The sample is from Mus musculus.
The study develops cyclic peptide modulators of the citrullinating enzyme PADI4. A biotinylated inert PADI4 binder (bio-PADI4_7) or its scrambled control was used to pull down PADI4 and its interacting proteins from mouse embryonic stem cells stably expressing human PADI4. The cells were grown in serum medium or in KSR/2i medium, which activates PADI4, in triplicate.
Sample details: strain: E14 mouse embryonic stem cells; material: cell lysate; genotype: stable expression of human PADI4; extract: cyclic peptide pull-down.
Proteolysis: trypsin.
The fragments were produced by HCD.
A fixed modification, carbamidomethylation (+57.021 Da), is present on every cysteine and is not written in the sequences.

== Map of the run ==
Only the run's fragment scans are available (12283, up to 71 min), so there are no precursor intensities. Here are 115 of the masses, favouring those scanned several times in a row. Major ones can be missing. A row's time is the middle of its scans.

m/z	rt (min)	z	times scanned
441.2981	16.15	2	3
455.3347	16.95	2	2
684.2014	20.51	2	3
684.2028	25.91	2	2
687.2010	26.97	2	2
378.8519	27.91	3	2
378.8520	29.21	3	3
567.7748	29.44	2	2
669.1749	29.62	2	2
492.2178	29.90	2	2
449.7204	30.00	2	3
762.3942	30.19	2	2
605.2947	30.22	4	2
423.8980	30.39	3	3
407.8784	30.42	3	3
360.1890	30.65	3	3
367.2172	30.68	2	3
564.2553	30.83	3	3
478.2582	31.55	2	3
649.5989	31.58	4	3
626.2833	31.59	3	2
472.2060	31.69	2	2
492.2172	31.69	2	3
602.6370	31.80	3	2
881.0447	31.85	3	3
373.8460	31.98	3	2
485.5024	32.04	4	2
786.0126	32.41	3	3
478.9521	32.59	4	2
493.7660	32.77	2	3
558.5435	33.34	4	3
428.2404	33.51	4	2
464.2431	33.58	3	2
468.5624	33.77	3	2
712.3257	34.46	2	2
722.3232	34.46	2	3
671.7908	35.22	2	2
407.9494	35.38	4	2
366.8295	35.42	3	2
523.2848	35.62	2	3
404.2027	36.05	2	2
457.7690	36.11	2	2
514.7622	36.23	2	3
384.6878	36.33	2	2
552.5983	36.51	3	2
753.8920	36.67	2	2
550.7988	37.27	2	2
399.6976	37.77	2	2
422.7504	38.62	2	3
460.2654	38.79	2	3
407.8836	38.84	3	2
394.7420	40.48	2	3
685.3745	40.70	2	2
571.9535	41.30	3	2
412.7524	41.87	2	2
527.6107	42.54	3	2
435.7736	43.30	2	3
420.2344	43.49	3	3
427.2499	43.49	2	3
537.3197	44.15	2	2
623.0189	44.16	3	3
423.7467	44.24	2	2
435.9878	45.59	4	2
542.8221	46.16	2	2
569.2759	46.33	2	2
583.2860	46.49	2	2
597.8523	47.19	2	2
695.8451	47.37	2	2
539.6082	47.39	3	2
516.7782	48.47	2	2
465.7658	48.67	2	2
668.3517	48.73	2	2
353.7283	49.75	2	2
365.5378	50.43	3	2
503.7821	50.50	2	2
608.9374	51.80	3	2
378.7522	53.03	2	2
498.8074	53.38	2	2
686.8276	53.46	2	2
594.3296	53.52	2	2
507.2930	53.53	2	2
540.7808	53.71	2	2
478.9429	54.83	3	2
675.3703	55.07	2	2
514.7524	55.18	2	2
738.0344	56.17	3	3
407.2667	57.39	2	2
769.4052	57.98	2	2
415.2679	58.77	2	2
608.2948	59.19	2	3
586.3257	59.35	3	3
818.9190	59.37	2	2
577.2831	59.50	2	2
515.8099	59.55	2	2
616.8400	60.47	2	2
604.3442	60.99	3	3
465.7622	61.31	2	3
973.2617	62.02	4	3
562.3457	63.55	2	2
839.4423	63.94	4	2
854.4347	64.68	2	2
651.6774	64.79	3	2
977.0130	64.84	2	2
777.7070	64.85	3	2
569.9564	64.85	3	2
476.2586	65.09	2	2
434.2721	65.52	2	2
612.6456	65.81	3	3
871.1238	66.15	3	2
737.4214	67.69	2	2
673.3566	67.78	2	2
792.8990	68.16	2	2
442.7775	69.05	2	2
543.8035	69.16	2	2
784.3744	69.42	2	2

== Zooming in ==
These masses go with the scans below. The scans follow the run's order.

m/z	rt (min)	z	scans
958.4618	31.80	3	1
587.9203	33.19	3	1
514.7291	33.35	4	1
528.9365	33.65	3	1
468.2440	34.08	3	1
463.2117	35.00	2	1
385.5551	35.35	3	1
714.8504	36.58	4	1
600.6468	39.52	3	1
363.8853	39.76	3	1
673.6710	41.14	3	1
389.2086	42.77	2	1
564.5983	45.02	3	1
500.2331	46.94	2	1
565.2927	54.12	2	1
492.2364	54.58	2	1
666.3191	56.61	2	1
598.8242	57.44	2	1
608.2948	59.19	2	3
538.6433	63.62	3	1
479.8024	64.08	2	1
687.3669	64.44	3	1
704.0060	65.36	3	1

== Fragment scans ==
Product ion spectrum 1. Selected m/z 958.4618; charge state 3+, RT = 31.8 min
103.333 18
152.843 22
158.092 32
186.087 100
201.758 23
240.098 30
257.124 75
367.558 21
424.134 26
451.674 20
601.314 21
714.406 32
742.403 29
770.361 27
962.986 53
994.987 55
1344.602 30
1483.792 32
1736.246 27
Possible identities:
* NAASQQDAVTEGAM(+15.99)PAATGKDQ(+0.98)PPSTGKK - 0.40
* NAASQQDAVTEGAM(+15.99)PAATGKDQPPSTGKK with an M+1 precursor - 0.15
The extra dalton could be deamidation or an isotope peak.
Peak labels (top candidate): b2 at 186.087 | b3 at 257.124 | y20^2+ at 994.987 | y20-CH4SO^2+ at 962.986 | y15 at 1483.792 | y7 at 714.406 | a2 at 158.092 | b3-NH3 at 240.098 | y15^2+ at 742.403

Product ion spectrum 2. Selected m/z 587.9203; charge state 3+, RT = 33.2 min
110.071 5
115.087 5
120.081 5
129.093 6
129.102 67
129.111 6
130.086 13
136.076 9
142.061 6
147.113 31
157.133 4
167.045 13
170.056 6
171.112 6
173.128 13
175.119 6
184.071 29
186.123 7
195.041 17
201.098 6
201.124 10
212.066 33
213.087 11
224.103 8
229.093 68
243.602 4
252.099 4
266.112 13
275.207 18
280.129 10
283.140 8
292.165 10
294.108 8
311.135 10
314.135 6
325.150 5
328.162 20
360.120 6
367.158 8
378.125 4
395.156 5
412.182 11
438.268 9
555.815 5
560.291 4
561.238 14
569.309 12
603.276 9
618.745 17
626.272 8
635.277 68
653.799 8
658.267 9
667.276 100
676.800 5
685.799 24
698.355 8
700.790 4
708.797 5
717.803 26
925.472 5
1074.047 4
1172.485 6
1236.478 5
Possible identities:
* NNVTPDM(+15.99)M(+15.99)EEMYKK - 0.99
Peak labels: y10^2+ at 667.276 | y10-CH4SO^2+ at 635.277 | b2 at 229.093 | y1-H2O at 129.102 | b2-NH3 at 212.066 | y1 at 147.113 | y11^2+ at 717.803 | y11-CH4SO^2+ at 685.799 | b3 at 328.162 | y2 at 275.207 | y9^2+ at 618.745 | y8^2+ at 561.238 | y1-NH3 at 130.086 | internal-VT-CO at 173.128 | y4 at 569.309 | internal-PD at 213.087 | b4-NH3 at 412.182 | b3-NH3 at 311.135 | internal-YK at 292.165 | internal-VT at 201.124 | y10-H2O^2+ at 658.267 | y3 at 438.268 | immonium Y at 136.076 | y5 at 698.355 | internal-PDM(+15.99) at 360.120 | internal-TPD at 314.135 | a2 at 201.098 | y9 at 1236.478 | y11-H2O^2+ at 708.797

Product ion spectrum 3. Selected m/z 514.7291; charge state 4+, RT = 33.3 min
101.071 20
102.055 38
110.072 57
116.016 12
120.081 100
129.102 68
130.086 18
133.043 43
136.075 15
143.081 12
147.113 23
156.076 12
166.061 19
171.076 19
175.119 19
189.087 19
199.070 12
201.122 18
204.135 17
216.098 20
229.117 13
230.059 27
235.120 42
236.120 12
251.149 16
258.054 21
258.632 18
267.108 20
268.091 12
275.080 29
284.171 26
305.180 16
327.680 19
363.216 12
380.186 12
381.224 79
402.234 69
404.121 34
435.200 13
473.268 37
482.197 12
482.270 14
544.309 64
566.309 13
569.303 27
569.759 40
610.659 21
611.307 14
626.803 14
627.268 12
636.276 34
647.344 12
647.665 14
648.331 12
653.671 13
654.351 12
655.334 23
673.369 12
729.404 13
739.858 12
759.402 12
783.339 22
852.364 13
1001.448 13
Possible identities:
* CNESSNIIHESSESTPHK - 0.99
Peak labels: y3 at 381.224 | y1-H2O at 129.102 | immonium H at 110.072 | a1 at 133.043 | y10^2+ at 569.759 | immonium E at 102.055 | b3 at 404.121 | b11^2+ at 636.276 | b2 at 275.080 | y5 at 569.303 | y2 at 284.171 | y1 at 147.113 | b2-NH3 at 258.054 | y1-NH3 at 130.086 | y4 at 482.270 | y9 at 1001.448 | b11-H2O^2+ at 627.268 | y13^2+ at 739.858

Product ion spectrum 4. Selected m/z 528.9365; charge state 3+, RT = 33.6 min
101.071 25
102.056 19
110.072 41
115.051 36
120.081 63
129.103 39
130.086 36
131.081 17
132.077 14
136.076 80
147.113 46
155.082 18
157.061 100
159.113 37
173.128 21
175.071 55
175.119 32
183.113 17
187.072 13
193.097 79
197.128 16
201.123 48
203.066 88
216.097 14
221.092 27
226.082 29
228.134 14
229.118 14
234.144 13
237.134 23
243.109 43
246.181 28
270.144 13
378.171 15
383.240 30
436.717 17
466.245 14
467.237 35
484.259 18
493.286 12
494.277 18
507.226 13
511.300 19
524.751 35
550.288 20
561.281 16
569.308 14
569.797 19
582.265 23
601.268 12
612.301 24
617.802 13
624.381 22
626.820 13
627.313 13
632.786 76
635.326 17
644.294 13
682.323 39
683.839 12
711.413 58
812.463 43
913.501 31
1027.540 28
Possible identities:
* SDLNQNTTSIQHVK - 0.99
Peak labels: b2 at 203.066 | y6 at 711.413 | a2 at 175.071 | y1 at 147.113 | y7 at 812.463 | immonium H at 110.072 | y1-H2O at 129.103 | y1-NH3 at 130.086 | y8 at 913.501 | y3 at 383.240 | y2 at 246.181 | y9 at 1027.540 | immonium Q at 101.071 | y5 at 624.381 | y10-NH3^2+ at 569.797 | y4 at 511.300 | y4-NH3 at 494.277 | y11^2+ at 635.326 | y10-H2O^2+ at 569.308 | y11-NH3^2+ at 626.820 | y4-H2O at 493.286

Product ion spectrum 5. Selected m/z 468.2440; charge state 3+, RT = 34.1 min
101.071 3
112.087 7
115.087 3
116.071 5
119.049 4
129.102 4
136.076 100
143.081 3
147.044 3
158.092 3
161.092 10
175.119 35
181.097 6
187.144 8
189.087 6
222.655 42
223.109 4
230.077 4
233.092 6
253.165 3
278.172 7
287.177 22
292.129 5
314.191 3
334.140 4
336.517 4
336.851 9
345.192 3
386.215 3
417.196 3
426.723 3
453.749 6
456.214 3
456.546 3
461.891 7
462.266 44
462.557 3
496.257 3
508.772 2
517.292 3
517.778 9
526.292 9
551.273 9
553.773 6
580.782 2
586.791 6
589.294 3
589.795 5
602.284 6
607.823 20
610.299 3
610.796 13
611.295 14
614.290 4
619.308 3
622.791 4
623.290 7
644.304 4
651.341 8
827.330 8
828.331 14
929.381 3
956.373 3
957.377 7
Possible identities:
* TSYQPGNLRPNR - 0.99
Peak labels: immonium Y at 136.076 | y8^2+ at 462.266 | y1 at 175.119 | y10^2+ at 607.823 | a2 at 161.092 | y9-NH3^2+ at 517.778 | y9^2+ at 526.292 | y11^2+ at 651.341 | immonium R-NH3 at 112.087 | b2 at 189.087 | y8-NH3^2+ at 453.749 | internal-YQ at 292.129 | b3-H2O at 334.140 | immonium Q at 101.071 | y1-NH3 at 158.092 | y3 at 386.215

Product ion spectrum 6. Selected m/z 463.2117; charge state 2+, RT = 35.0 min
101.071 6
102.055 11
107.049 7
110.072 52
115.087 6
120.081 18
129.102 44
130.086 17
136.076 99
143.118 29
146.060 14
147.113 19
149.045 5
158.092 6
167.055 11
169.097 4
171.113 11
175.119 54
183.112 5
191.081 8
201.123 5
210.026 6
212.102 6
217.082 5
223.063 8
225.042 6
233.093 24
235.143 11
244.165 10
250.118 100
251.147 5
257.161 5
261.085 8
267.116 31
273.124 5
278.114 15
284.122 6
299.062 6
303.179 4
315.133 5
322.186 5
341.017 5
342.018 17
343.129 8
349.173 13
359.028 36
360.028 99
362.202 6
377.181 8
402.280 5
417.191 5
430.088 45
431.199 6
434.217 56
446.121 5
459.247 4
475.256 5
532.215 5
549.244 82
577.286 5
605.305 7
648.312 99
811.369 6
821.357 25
Possible identities:
* NYVDCVR - 0.99
Peak labels: a2 at 250.118 | immonium Y at 136.076 | y5 at 648.312 | y4 at 549.244 | y3 at 434.217 | y1 at 175.119 | b2 at 278.114 | b3 at 377.181 | b2-NH3 at 261.085 | y1-NH3 at 158.092 | y6 at 811.369 | y2-NH3 at 257.161 | y3-NH3 at 417.191 | y4-NH3 at 532.215

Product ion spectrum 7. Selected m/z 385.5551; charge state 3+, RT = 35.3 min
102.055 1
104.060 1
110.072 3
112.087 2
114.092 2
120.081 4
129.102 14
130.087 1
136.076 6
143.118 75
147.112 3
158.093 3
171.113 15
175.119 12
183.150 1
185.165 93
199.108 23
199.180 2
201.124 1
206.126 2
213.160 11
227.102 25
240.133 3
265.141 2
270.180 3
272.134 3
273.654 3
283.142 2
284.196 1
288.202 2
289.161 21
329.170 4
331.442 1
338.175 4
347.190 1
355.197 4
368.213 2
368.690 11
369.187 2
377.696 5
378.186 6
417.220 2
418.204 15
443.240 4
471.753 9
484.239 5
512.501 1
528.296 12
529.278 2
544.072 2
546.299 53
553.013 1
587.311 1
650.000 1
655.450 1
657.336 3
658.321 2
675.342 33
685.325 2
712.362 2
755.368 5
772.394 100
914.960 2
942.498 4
Possible identities:
* VIGIPEKENR - 0.99
Peak labels: y6 at 772.394 | a2 at 185.165 | internal-IG-CO at 143.118 | y4 at 546.299 | y5 at 675.342 | internal-PE at 227.102 | internal-PE-CO at 199.108 | y2 at 289.161 | y3 at 418.204 | internal-IG at 171.113 | y1 at 175.119 | y9^2+ at 528.296 | b2 at 213.160 | y8^2+ at 471.753 | y6-NH3^2+ at 378.186 | y6-H2O^2+ at 377.696 | y6-NH3 at 755.368 | internal-PEKE at 484.239 | internal-PEK at 355.197 | y5-H2O^2+ at 329.170 | y7^2+ at 443.240 | y8 at 942.498 | y5^2+ at 338.175 | y4^2+ at 273.654 | y1-NH3 at 158.093 | b3 at 270.180 | y5-H2O at 657.336 | y2-NH3 at 272.134 | y4-NH3 at 529.278 | y4-NH3^2+ at 265.141 | immonium R-NH3 at 112.087 | y5-NH3 at 658.321 | internal-IGI at 284.196 | immonium E at 102.055

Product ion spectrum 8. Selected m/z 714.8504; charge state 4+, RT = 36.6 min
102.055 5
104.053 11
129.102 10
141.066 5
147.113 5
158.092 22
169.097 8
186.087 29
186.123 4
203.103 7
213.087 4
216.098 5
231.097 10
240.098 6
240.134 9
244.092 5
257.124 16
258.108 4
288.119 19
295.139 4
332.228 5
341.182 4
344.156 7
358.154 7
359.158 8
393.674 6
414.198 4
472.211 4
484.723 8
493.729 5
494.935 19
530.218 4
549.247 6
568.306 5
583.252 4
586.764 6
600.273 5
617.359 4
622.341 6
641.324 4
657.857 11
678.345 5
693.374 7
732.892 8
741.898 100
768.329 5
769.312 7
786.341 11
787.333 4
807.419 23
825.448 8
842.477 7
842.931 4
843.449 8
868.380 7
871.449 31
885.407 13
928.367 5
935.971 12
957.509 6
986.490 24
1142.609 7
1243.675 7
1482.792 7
Possible identities:
* NAASQQDAVTEGAMPAATGKDQPPSTGKK - 0.99
Peak labels: y15^2+ at 741.898 | y18^2+ at 871.449 | b2 at 186.087 | y20^2+ at 986.490 | y16^2+ at 807.419 | a2 at 158.092 | internal-TEG at 288.119 | y15^3+ at 494.935 | b3 at 257.124 | b9 at 885.407 | y19^2+ at 935.971 | b8 at 786.341 | y13^2+ at 657.857 | immonium M at 104.053 | internal-TE at 231.097 | y1-H2O at 129.102 | internal-PAA at 240.134 | y15-H2O^2+ at 732.892 | y8-NH3 at 825.448 | internal-PA at 169.097 | internal-TEGA at 359.158 | b4 at 344.156 | y14^2+ at 693.374 | internal-TE-CO at 203.103 | b8-NH3 at 769.312 | y8 at 842.477 | b9-NH3 at 868.380 | y15 at 1482.792 | y12 at 1243.675 | y11 at 1142.609 | y12^2+ at 622.341 | y9 at 957.509 | b3-NH3 at 240.098 | y1 at 147.113 | b8-H2O at 768.329 | y3 at 332.228 | internal-SQ at 216.098 | internal-QD at 244.092 | b6 at 600.273 | immonium E at 102.055 | internal-PPSTGK at 568.306 | internal-QDAV at 414.198 | y6 at 617.359 | y17^2+ at 842.931 | internal-EGA at 258.108 | internal-GK at 186.123 | internal-TE-H2O at 213.087 | internal-PAAT at 341.182 | b5 at 472.211 | b6-NH3 at 583.252

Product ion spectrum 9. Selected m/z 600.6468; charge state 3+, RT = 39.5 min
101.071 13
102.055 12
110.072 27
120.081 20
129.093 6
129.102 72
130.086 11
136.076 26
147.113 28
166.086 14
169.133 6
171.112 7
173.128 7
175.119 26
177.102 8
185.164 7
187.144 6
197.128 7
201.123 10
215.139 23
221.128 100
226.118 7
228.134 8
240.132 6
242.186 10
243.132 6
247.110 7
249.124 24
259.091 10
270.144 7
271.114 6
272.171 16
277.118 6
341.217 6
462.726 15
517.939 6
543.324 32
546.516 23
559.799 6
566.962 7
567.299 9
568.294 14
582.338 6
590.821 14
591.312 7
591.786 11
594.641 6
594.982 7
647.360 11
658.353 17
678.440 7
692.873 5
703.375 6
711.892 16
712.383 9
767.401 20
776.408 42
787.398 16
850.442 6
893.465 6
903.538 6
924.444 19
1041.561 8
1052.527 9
Possible identities:
* TFEELKKHEDSAIPR - 0.99
Peak labels: a2 at 221.128 | y13^2+ at 776.408 | y5 at 543.324 | immonium H at 110.072 | y1 at 175.119 | b2 at 249.124 | internal-EL-CO at 215.139 | immonium F at 120.081 | y13-H2O^2+ at 767.401 | y8 at 924.444 | y6 at 658.353 | y2 at 272.171 | y12^2+ at 711.892 | y7 at 787.398 | y8^2+ at 462.726 | y10^2+ at 590.821 | immonium E at 102.055 | y11^2+ at 647.360 | internal-LK at 242.186 | internal-EE at 259.091 | y14^3+ iso1 at 567.299 | y14^3+ at 566.962 | prec-NH3^3+ at 594.982 | internal-EL at 243.132 | internal-FE at 277.118 | y12-NH3^2+ at 703.375 | y13^3+ at 517.939 | prec-H2O^3+ at 594.641

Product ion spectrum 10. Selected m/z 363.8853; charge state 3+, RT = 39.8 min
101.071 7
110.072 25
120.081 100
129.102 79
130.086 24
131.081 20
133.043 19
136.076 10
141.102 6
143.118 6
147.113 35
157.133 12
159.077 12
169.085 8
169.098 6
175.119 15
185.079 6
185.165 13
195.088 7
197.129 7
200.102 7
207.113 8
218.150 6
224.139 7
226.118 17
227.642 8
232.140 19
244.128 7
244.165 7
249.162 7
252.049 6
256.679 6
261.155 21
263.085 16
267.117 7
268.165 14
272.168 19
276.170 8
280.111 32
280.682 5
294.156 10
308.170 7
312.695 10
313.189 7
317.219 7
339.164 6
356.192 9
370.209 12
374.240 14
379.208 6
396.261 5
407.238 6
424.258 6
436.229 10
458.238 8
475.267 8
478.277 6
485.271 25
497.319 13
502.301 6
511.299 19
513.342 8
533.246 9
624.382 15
Possible identities:
* FKAQIQLNK - 0.99
Peak labels: immonium F at 120.081 | y1-H2O at 129.102 | y1 at 147.113 | y4-NH3 at 485.271 | y1-NH3 at 130.086 | y2 at 261.155 | y2^2+ at 131.081 | y3 at 374.240 | internal-QIQ at 370.209 | internal-QLN at 356.192 | b4 at 475.267 | b4-NH3 at 458.238 | b2 at 276.170 | immonium Q at 101.071 | y2-NH3 at 244.128 | internal-AQI at 313.189 | y4 at 502.301

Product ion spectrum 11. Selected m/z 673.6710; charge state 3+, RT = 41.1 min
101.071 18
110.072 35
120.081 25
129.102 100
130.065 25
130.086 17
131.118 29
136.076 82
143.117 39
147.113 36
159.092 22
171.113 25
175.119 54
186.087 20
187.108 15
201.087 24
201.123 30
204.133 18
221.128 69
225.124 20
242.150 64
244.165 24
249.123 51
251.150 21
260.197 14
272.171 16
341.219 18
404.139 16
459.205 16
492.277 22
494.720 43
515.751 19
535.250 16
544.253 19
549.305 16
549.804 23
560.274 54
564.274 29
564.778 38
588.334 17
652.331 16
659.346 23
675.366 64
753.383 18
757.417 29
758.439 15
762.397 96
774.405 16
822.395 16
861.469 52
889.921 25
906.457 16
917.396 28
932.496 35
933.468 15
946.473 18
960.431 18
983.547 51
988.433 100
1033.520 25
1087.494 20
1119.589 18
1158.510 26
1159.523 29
Possible identities:
* ADREETTGGAVAVSGSGDVLK - 0.99
Peak labels: y1-H2O at 129.102 | b10 at 988.433 | y8 at 762.397 | internal-AVA at 242.150 | y7 at 675.366 | y9 at 861.469 | b10^2+ at 494.720 | y1 at 147.113 | y10 at 932.496 | b9 at 917.396 | y15^2+ at 659.346 | b11 at 1087.494 | internal-GGA at 186.087 | b11^2+ at 544.253 | internal-AVAV at 341.219 | a10 at 960.431 | y1-NH3 at 130.086 | b11-H2O^2+ at 535.250 | y17^2+ at 774.405 | b9^2+ at 459.205 | y2 at 260.197

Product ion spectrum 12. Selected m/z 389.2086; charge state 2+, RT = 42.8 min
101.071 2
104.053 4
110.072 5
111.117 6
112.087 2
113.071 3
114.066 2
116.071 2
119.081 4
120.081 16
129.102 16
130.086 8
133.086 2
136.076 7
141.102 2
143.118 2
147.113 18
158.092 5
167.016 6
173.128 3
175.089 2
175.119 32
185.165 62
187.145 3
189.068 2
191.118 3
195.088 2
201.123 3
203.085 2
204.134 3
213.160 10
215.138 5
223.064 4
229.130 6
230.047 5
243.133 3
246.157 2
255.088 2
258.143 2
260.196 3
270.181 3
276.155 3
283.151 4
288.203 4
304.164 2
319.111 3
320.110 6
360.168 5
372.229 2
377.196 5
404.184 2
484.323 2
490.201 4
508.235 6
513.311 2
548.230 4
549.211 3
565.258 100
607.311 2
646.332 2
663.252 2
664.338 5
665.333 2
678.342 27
Possible identities:
* VLGMMAR - 0.99
Peak labels: y5 at 565.258 | a2 at 185.165 | y1 at 175.119 | y6 at 678.342 | b2 at 213.160 | y2-NH3 at 229.130 | internal-GMM at 320.110 | y4 at 508.235 | y3 at 377.196 | y1-NH3 at 158.092 | y3-NH3 at 360.168 | immonium M at 104.053 | y5-NH3 at 548.230 | b3 at 270.181 | internal-GM at 189.068 | internal-MA-CO at 175.089 | internal-MA at 203.085 | y2 at 246.157 | immonium R-NH3 at 112.087

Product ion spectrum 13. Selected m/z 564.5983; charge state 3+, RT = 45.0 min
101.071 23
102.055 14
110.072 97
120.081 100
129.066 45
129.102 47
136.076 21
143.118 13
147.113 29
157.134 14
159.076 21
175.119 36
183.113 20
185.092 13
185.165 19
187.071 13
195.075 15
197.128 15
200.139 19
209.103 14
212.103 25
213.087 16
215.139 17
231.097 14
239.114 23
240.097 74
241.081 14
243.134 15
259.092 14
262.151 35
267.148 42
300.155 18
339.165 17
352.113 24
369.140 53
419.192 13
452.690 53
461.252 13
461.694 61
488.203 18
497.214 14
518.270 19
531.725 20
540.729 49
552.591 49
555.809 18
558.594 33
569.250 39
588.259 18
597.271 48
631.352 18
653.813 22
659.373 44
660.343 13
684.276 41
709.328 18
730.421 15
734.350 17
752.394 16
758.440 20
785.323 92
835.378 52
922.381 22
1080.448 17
Possible identities:
* QQELLSAHTDFCSR - 0.99
Peak labels: immonium F at 120.081 | immonium H at 110.072 | y6 at 785.323 | b2-NH3 at 240.097 | y7^2+ at 461.694 | y7-H2O^2+ at 452.690 | b3-NH3 at 369.140 | y9^2+ at 540.729 | y10^2+ at 597.271 | y5 at 684.276 | y4 at 569.250 | y1 at 175.119 | y2 at 262.151 | prec-H2O^3+ at 558.594 | b2-H2O at 239.114 | a1 at 101.071 | y7 at 922.381 | y11^2+ at 653.813 | internal-SA at 159.076 | y9-H2O^2+ at 531.725 | y12-H2O^2+ at 709.328 | y8-H2O^2+ at 488.203 | internal-EL-CO at 215.139 | y9 at 1080.448 | b7-H2O at 752.394 | internal-EL at 243.134 | y8^2+ at 497.214 | immonium E at 102.055 | internal-AH at 209.103

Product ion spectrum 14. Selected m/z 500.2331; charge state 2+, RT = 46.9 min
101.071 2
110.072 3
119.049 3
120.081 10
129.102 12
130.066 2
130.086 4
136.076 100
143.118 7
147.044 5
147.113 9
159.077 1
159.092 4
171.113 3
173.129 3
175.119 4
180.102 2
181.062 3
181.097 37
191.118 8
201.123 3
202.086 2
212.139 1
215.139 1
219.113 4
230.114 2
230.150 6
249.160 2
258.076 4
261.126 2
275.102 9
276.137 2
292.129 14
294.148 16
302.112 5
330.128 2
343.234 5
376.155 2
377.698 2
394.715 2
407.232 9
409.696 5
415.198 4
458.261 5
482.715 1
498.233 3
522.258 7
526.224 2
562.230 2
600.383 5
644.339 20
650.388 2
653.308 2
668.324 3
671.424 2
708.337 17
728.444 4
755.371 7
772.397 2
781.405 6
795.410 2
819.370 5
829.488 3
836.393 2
Possible identities:
* YQWDIM(+15.99)K - 0.99
Peak labels: immonium Y at 136.076 | y5-CH4SO at 644.339 | y5 at 708.337 | y2 at 294.148 | b2 at 292.129 | y1-H2O at 129.102 | y3 at 407.232 | b2-NH3 at 275.102 | y1 at 147.113 | y4 at 522.258 | y2-CH4SO at 230.150 | y6-NH3 at 819.370 | y3-CH4SO at 343.234 | y4-CH4SO at 458.261 | internal-WD at 302.112 | y6-H2O^2+ at 409.696 | y1-NH3 at 130.086 | immonium W at 159.092 | internal-WDI at 415.198 | y2-H2O at 276.137 | internal-IM(+15.99) at 261.126 | internal-WDIM(+15.99) at 562.230 | y6-CH4SO at 772.397 | internal-DIM(+15.99) at 376.155 | immonium Q at 101.071 | y6 at 836.393

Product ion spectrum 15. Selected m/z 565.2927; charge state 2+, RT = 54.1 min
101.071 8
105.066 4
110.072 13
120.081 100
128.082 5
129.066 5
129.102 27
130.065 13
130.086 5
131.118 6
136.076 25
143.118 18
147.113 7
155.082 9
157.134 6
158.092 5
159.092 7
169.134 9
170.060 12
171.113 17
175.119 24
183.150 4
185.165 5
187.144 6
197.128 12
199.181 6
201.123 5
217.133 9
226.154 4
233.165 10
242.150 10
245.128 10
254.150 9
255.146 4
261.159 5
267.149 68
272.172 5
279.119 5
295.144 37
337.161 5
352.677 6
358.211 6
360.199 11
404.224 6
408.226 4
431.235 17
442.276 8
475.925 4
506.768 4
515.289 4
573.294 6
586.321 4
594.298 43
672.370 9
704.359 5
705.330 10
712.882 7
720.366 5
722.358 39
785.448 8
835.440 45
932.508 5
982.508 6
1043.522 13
Possible identities:
* FFLQYAGQR - 0.99
Peak labels: immonium F at 120.081 | a2 at 267.149 | y7 at 835.440 | y5 at 594.298 | y6 at 722.358 | b2 at 295.144 | immonium Y at 136.076 | y1 at 175.119 | y4 at 431.235 | y3 at 360.199 | y6-NH3 at 705.330 | internal-LQ at 242.150 | internal-FL-CO at 233.165 | immonium Q at 101.071 | y8 at 982.508 | internal-FL at 261.159 | y1-NH3 at 158.092 | internal-AG at 129.066 | b3 at 408.226

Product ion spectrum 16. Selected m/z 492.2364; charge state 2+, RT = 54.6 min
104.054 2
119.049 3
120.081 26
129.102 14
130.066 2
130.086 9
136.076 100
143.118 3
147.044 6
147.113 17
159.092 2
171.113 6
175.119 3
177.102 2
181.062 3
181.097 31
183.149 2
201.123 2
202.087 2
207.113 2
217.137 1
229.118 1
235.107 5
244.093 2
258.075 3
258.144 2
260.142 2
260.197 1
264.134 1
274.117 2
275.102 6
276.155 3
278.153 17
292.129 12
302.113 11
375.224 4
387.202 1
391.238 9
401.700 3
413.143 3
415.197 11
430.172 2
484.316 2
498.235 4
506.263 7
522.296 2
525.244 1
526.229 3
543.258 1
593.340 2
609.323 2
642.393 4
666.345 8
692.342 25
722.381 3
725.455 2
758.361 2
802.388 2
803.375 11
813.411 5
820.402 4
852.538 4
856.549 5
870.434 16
Relative to scan 14, the neutral mass is about 15.99 Da lighter. Shared peaks include that scan's b2 and y1. Shifted by that mass: scan 14's y2 to 278.153, y3 to 391.238, y4 to 506.263, y5 to 692.342, y6 to 820.402.
Possible identities:
* YQWDIMK - 0.99
Peak labels: immonium Y at 136.076 | y5 at 692.342 | y2 at 278.153 | y1 at 147.113 | y1-H2O at 129.102 | b2 at 292.129 | internal-WDI at 415.197 | y6-NH3 at 803.375 | internal-WD at 302.113 | y3 at 391.238 | y1-NH3 at 130.086 | y4 at 506.263 | b2-NH3 at 275.102 | y6 at 820.402 | y6-H2O^2+ at 401.700 | y6-H2O at 802.388 | immonium W at 159.092 | b2-H2O at 274.117 | y2-H2O at 260.142 | internal-DI-CO at 201.123 | internal-QWD at 430.172 | immonium M at 104.054 | internal-DI at 229.118 | internal-QWDI at 543.258 | a2 at 264.134
Probable co-eluting peptide: IGFGSFVEK (2+), giving b2 at 171.113 | y2 at 276.155 | y3 at 375.224 | y5 at 609.323 | y6 at 666.345 | y7 at 813.411 | y8 at 870.434

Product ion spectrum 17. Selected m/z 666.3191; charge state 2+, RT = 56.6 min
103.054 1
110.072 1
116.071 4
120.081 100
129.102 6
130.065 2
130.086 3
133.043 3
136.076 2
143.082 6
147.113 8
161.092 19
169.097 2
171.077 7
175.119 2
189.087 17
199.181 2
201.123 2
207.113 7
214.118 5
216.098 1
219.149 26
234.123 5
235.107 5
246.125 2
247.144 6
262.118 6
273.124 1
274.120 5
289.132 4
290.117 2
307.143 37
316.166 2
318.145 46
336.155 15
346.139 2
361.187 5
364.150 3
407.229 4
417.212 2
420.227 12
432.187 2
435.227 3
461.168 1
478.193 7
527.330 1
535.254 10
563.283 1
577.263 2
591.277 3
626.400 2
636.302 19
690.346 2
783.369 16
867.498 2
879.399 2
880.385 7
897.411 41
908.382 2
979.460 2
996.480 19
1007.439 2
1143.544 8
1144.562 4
Possible identities:
* TSFVNFTDICK - 0.99
Peak labels: immonium F at 120.081 | b3-H2O at 318.145 | y7 at 897.411 | y2 at 307.143 | internal-FV-CO at 219.149 | y5 at 636.302 | y8 at 996.480 | a2 at 161.092 | b2 at 189.087 | y6 at 783.369 | b3 at 336.155 | y3 at 420.227 | y4 at 535.254 | y9 at 1143.544 | y1 at 147.113 | b2-H2O at 171.077 | internal-NFTD at 478.193 | y7-NH3 at 880.385 | internal-SF-CO at 207.113 | internal-FV at 247.144 | internal-NF at 262.118 | y1-H2O at 129.102 | internal-FVN at 361.187 | internal-VN at 214.118 | internal-IC at 274.120 | internal-SF at 235.107 | internal-NF-CO at 234.123 | y2-H2O at 289.132 | a4 at 407.229 | y1-NH3 at 130.086 | immonium C(cam) at 133.043 | internal-FTD at 364.150 | b4 at 435.227 | y2-NH3 at 290.117 | y7-H2O at 879.399 | internal-FTD-H2O at 346.139 | y8-NH3 at 979.460 | b4-H2O at 417.212 | internal-IC-CO at 246.125

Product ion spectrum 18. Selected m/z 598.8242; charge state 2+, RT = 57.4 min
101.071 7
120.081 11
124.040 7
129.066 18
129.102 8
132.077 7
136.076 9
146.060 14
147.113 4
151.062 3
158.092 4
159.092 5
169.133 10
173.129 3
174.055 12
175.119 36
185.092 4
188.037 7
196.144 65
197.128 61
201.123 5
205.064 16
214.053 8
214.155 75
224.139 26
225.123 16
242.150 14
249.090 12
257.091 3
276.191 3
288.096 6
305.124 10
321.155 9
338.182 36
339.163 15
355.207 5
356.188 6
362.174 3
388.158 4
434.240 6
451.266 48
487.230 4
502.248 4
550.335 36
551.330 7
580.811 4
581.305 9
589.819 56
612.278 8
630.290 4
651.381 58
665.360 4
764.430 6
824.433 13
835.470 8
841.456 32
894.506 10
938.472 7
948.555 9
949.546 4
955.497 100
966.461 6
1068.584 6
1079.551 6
Possible identities:
* TM(+15.99)LAVVDYLR - 0.85
Peak labels: prec-H2O^2+ at 589.819 | y3 at 451.266 | y1 at 175.119 | b2 at 249.090 | immonium Y at 136.076 | y8 at 948.555 | y7 at 835.470 | y3-NH3 at 434.240 | y6 at 764.430 | y5 at 665.360 | b2-CH4SO at 185.092 | y1-NH3 at 158.092 | b3 at 362.174

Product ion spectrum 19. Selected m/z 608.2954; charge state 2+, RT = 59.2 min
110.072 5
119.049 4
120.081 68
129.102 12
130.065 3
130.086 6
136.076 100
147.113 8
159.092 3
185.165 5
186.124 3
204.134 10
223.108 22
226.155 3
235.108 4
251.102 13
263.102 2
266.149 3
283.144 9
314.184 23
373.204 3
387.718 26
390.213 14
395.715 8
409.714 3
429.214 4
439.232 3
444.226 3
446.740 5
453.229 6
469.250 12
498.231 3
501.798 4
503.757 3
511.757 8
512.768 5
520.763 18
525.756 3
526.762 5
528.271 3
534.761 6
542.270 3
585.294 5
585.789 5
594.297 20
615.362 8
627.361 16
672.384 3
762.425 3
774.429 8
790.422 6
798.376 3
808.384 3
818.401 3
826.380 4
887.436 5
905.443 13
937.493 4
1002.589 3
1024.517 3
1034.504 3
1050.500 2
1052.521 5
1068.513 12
Possible identities:
* FYPPSHPQDK - 0.65
* FPYPSHPQDK - 0.10
The order of two neighbouring residues is in doubt.
Peak labels (top candidate): immonium Y at 136.076 | immonium F at 120.081 | y8 at 905.443 | y9 at 1068.513 | y1-H2O at 129.102 | a2 at 283.144 | y1 at 147.113 | y8^2+ at 453.229 | y9^2+ at 534.761 | y1-NH3 at 130.086 | y8-H2O at 887.436 | immonium H at 110.072 | b7 at 826.380 | y8-H2O^2+ at 444.226 | y9-H2O^2+ at 525.756 | y7 at 808.384 | y9-H2O at 1050.500

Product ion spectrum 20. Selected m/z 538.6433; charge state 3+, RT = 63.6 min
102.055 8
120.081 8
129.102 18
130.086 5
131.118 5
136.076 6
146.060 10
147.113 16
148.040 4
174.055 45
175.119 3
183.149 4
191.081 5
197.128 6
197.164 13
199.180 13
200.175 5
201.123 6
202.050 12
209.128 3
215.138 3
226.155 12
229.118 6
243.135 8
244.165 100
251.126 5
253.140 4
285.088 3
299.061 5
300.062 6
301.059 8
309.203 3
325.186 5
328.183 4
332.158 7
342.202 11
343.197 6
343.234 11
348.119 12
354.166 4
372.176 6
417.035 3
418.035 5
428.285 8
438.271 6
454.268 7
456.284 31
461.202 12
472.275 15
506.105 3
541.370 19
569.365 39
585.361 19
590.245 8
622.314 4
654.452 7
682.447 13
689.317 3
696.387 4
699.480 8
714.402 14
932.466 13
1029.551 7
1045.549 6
Possible identities:
* KVDLIIW(+31.99)EIEVPK - 0.90
Peak labels: y2 at 244.165 | b5 at 569.365 | b4 at 456.284 | a5 at 541.370 | y5 at 585.361 | y1-H2O at 129.102 | y1 at 147.113 | y4 at 472.275 | y6 at 714.402 | y7 at 932.466 | b6 at 682.447 | internal-IW(+31.99)E at 461.202 | internal-W(+31.99)E at 348.119 | y2-H2O at 226.155 | y3 at 343.234 | internal-DLI at 342.202 | a4 at 428.285 | internal-EI at 243.135 | immonium E at 102.055 | internal-W(+31.99)EIE at 590.245 | internal-IW(+31.99) at 332.158 | a6 at 654.452 | y4-H2O at 454.268 | b8 at 1029.551 | internal-VP at 197.128 | b3 at 343.197 | b4-H2O at 438.271 | internal-EIE at 372.176 | internal-DL-CO at 201.123 | internal-DL at 229.118 | y8 at 1045.549 | y1-NH3 at 130.086 | a2 at 200.175 | b3-H2O at 325.186 | y6-H2O at 696.387 | internal-VDL at 328.183 | internal-EIE-H2O at 354.166 | internal-EI-CO at 215.138

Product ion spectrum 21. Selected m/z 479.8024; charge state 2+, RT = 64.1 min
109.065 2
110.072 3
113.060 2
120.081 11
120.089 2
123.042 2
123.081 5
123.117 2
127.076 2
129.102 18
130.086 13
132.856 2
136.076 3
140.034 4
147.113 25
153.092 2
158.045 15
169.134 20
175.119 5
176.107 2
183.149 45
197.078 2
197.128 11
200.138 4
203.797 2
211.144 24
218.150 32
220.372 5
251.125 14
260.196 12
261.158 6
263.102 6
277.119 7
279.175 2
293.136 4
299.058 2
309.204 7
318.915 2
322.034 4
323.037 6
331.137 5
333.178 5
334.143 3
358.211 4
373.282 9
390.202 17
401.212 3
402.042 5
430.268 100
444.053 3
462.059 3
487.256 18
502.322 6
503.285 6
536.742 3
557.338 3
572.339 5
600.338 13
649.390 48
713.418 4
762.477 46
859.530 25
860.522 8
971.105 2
Possible identities:
* VPLFEILK - 0.99
Peak labels: y7^2+ at 430.268 | y5 at 649.390 | y6 at 762.477 | internal-PL-CO at 183.149 | y7 at 859.530 | y1 at 147.113 | internal-PL at 211.144 | a2 at 169.134 | y1-H2O at 129.102 | internal-PLFE at 487.256 | internal-LFE at 390.202 | y1-NH3 at 130.086 | internal-PLFEI at 600.338 | y2 at 260.196 | b2 at 197.128 | immonium F at 120.081 | y3 at 373.282 | internal-FE at 277.119 | internal-LFEI at 503.285 | y4 at 502.322 | internal-LF at 261.158 | internal-PLF at 358.211 | internal-PLFEIL at 713.418

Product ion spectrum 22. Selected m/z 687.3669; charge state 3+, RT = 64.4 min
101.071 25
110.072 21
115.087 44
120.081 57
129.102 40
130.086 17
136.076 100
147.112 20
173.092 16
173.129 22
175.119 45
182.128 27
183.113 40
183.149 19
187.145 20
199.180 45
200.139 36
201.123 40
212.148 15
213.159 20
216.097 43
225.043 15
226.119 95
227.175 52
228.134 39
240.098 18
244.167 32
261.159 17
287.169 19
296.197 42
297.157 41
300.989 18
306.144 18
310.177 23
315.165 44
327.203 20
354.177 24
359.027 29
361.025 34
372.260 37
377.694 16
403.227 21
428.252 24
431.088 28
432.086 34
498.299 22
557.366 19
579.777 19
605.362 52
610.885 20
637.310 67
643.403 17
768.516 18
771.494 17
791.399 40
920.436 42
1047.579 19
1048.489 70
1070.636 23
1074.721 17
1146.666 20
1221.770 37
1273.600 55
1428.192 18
Possible identities:
* NTVILFVPQQEAW(+31.99)VVER - 0.85
Peak labels: y8 at 1048.489 | y10^2+ at 637.310 | immonium F at 120.081 | y10 at 1273.600 | y1 at 175.119 | b3 at 315.165 | b2 at 216.097 | y7 at 920.436 | b3-H2O at 297.157 | y6 at 791.399 | immonium Q at 101.071 | b4 at 428.252 | internal-PQQ at 354.177 | y3 at 403.227 | a3 at 287.169 | y9-H2O^2+ at 579.777

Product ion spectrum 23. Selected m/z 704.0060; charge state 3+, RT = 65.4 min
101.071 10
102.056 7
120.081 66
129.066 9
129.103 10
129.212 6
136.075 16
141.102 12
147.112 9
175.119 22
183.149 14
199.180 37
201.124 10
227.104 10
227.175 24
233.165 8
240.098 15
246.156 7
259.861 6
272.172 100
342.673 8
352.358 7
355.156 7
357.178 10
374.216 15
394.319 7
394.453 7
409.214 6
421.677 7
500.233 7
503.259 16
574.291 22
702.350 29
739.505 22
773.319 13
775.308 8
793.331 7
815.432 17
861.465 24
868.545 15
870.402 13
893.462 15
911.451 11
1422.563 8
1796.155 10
Possible identities:
* NTVM(+15.99)CAVVEQFLQAEQAR - 0.90
Peak labels: immonium F at 120.081 | y6 at 702.350 | y1 at 175.119 | y5 at 574.291 | y7 at 815.432 | y4 at 503.259 | y3 at 374.216 | immonium Q at 101.071 | internal-VEQ at 357.178 | b7-NH3 at 775.308 | y6-H2O^2+ at 342.673 | immonium E at 102.056 | y2 at 246.156

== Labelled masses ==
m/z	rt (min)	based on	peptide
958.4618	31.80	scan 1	NAASQQDAVTEGAM(+15.99)PAATGKDQ(+0.98)PPSTGKK (only a guess)
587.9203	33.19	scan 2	NNVTPDM(+15.99)M(+15.99)EEMYKK
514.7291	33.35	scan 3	CNESSNIIHESSESTPHK
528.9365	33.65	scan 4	SDLNQNTTSIQHVK
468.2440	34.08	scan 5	TSYQPGNLRPNR
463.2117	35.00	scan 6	NYVDCVR
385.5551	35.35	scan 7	VIGIPEKENR
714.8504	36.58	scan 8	NAASQQDAVTEGAMPAATGKDQPPSTGKK
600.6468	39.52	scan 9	TFEELKKHEDSAIPR
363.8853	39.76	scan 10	FKAQIQLNK
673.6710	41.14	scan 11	ADREETTGGAVAVSGSGDVLK
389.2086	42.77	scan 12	VLGMMAR
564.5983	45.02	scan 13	QQELLSAHTDFCSR
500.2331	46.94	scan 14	YQWDIM(+15.99)K
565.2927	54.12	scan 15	FFLQYAGQR
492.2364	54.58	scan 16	YQWDIMK
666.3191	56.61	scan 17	TSFVNFTDICK
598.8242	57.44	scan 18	TM(+15.99)LAVVDYLR
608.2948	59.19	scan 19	FYPPSHPQDK (uncertain)
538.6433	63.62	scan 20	KVDLIIW(+31.99)EIEVPK
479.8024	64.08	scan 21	VPLFEILK
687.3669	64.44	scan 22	NTVILFVPQQEAW(+31.99)VVER
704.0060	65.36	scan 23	NTVM(+15.99)CAVVEQFLQAEQAR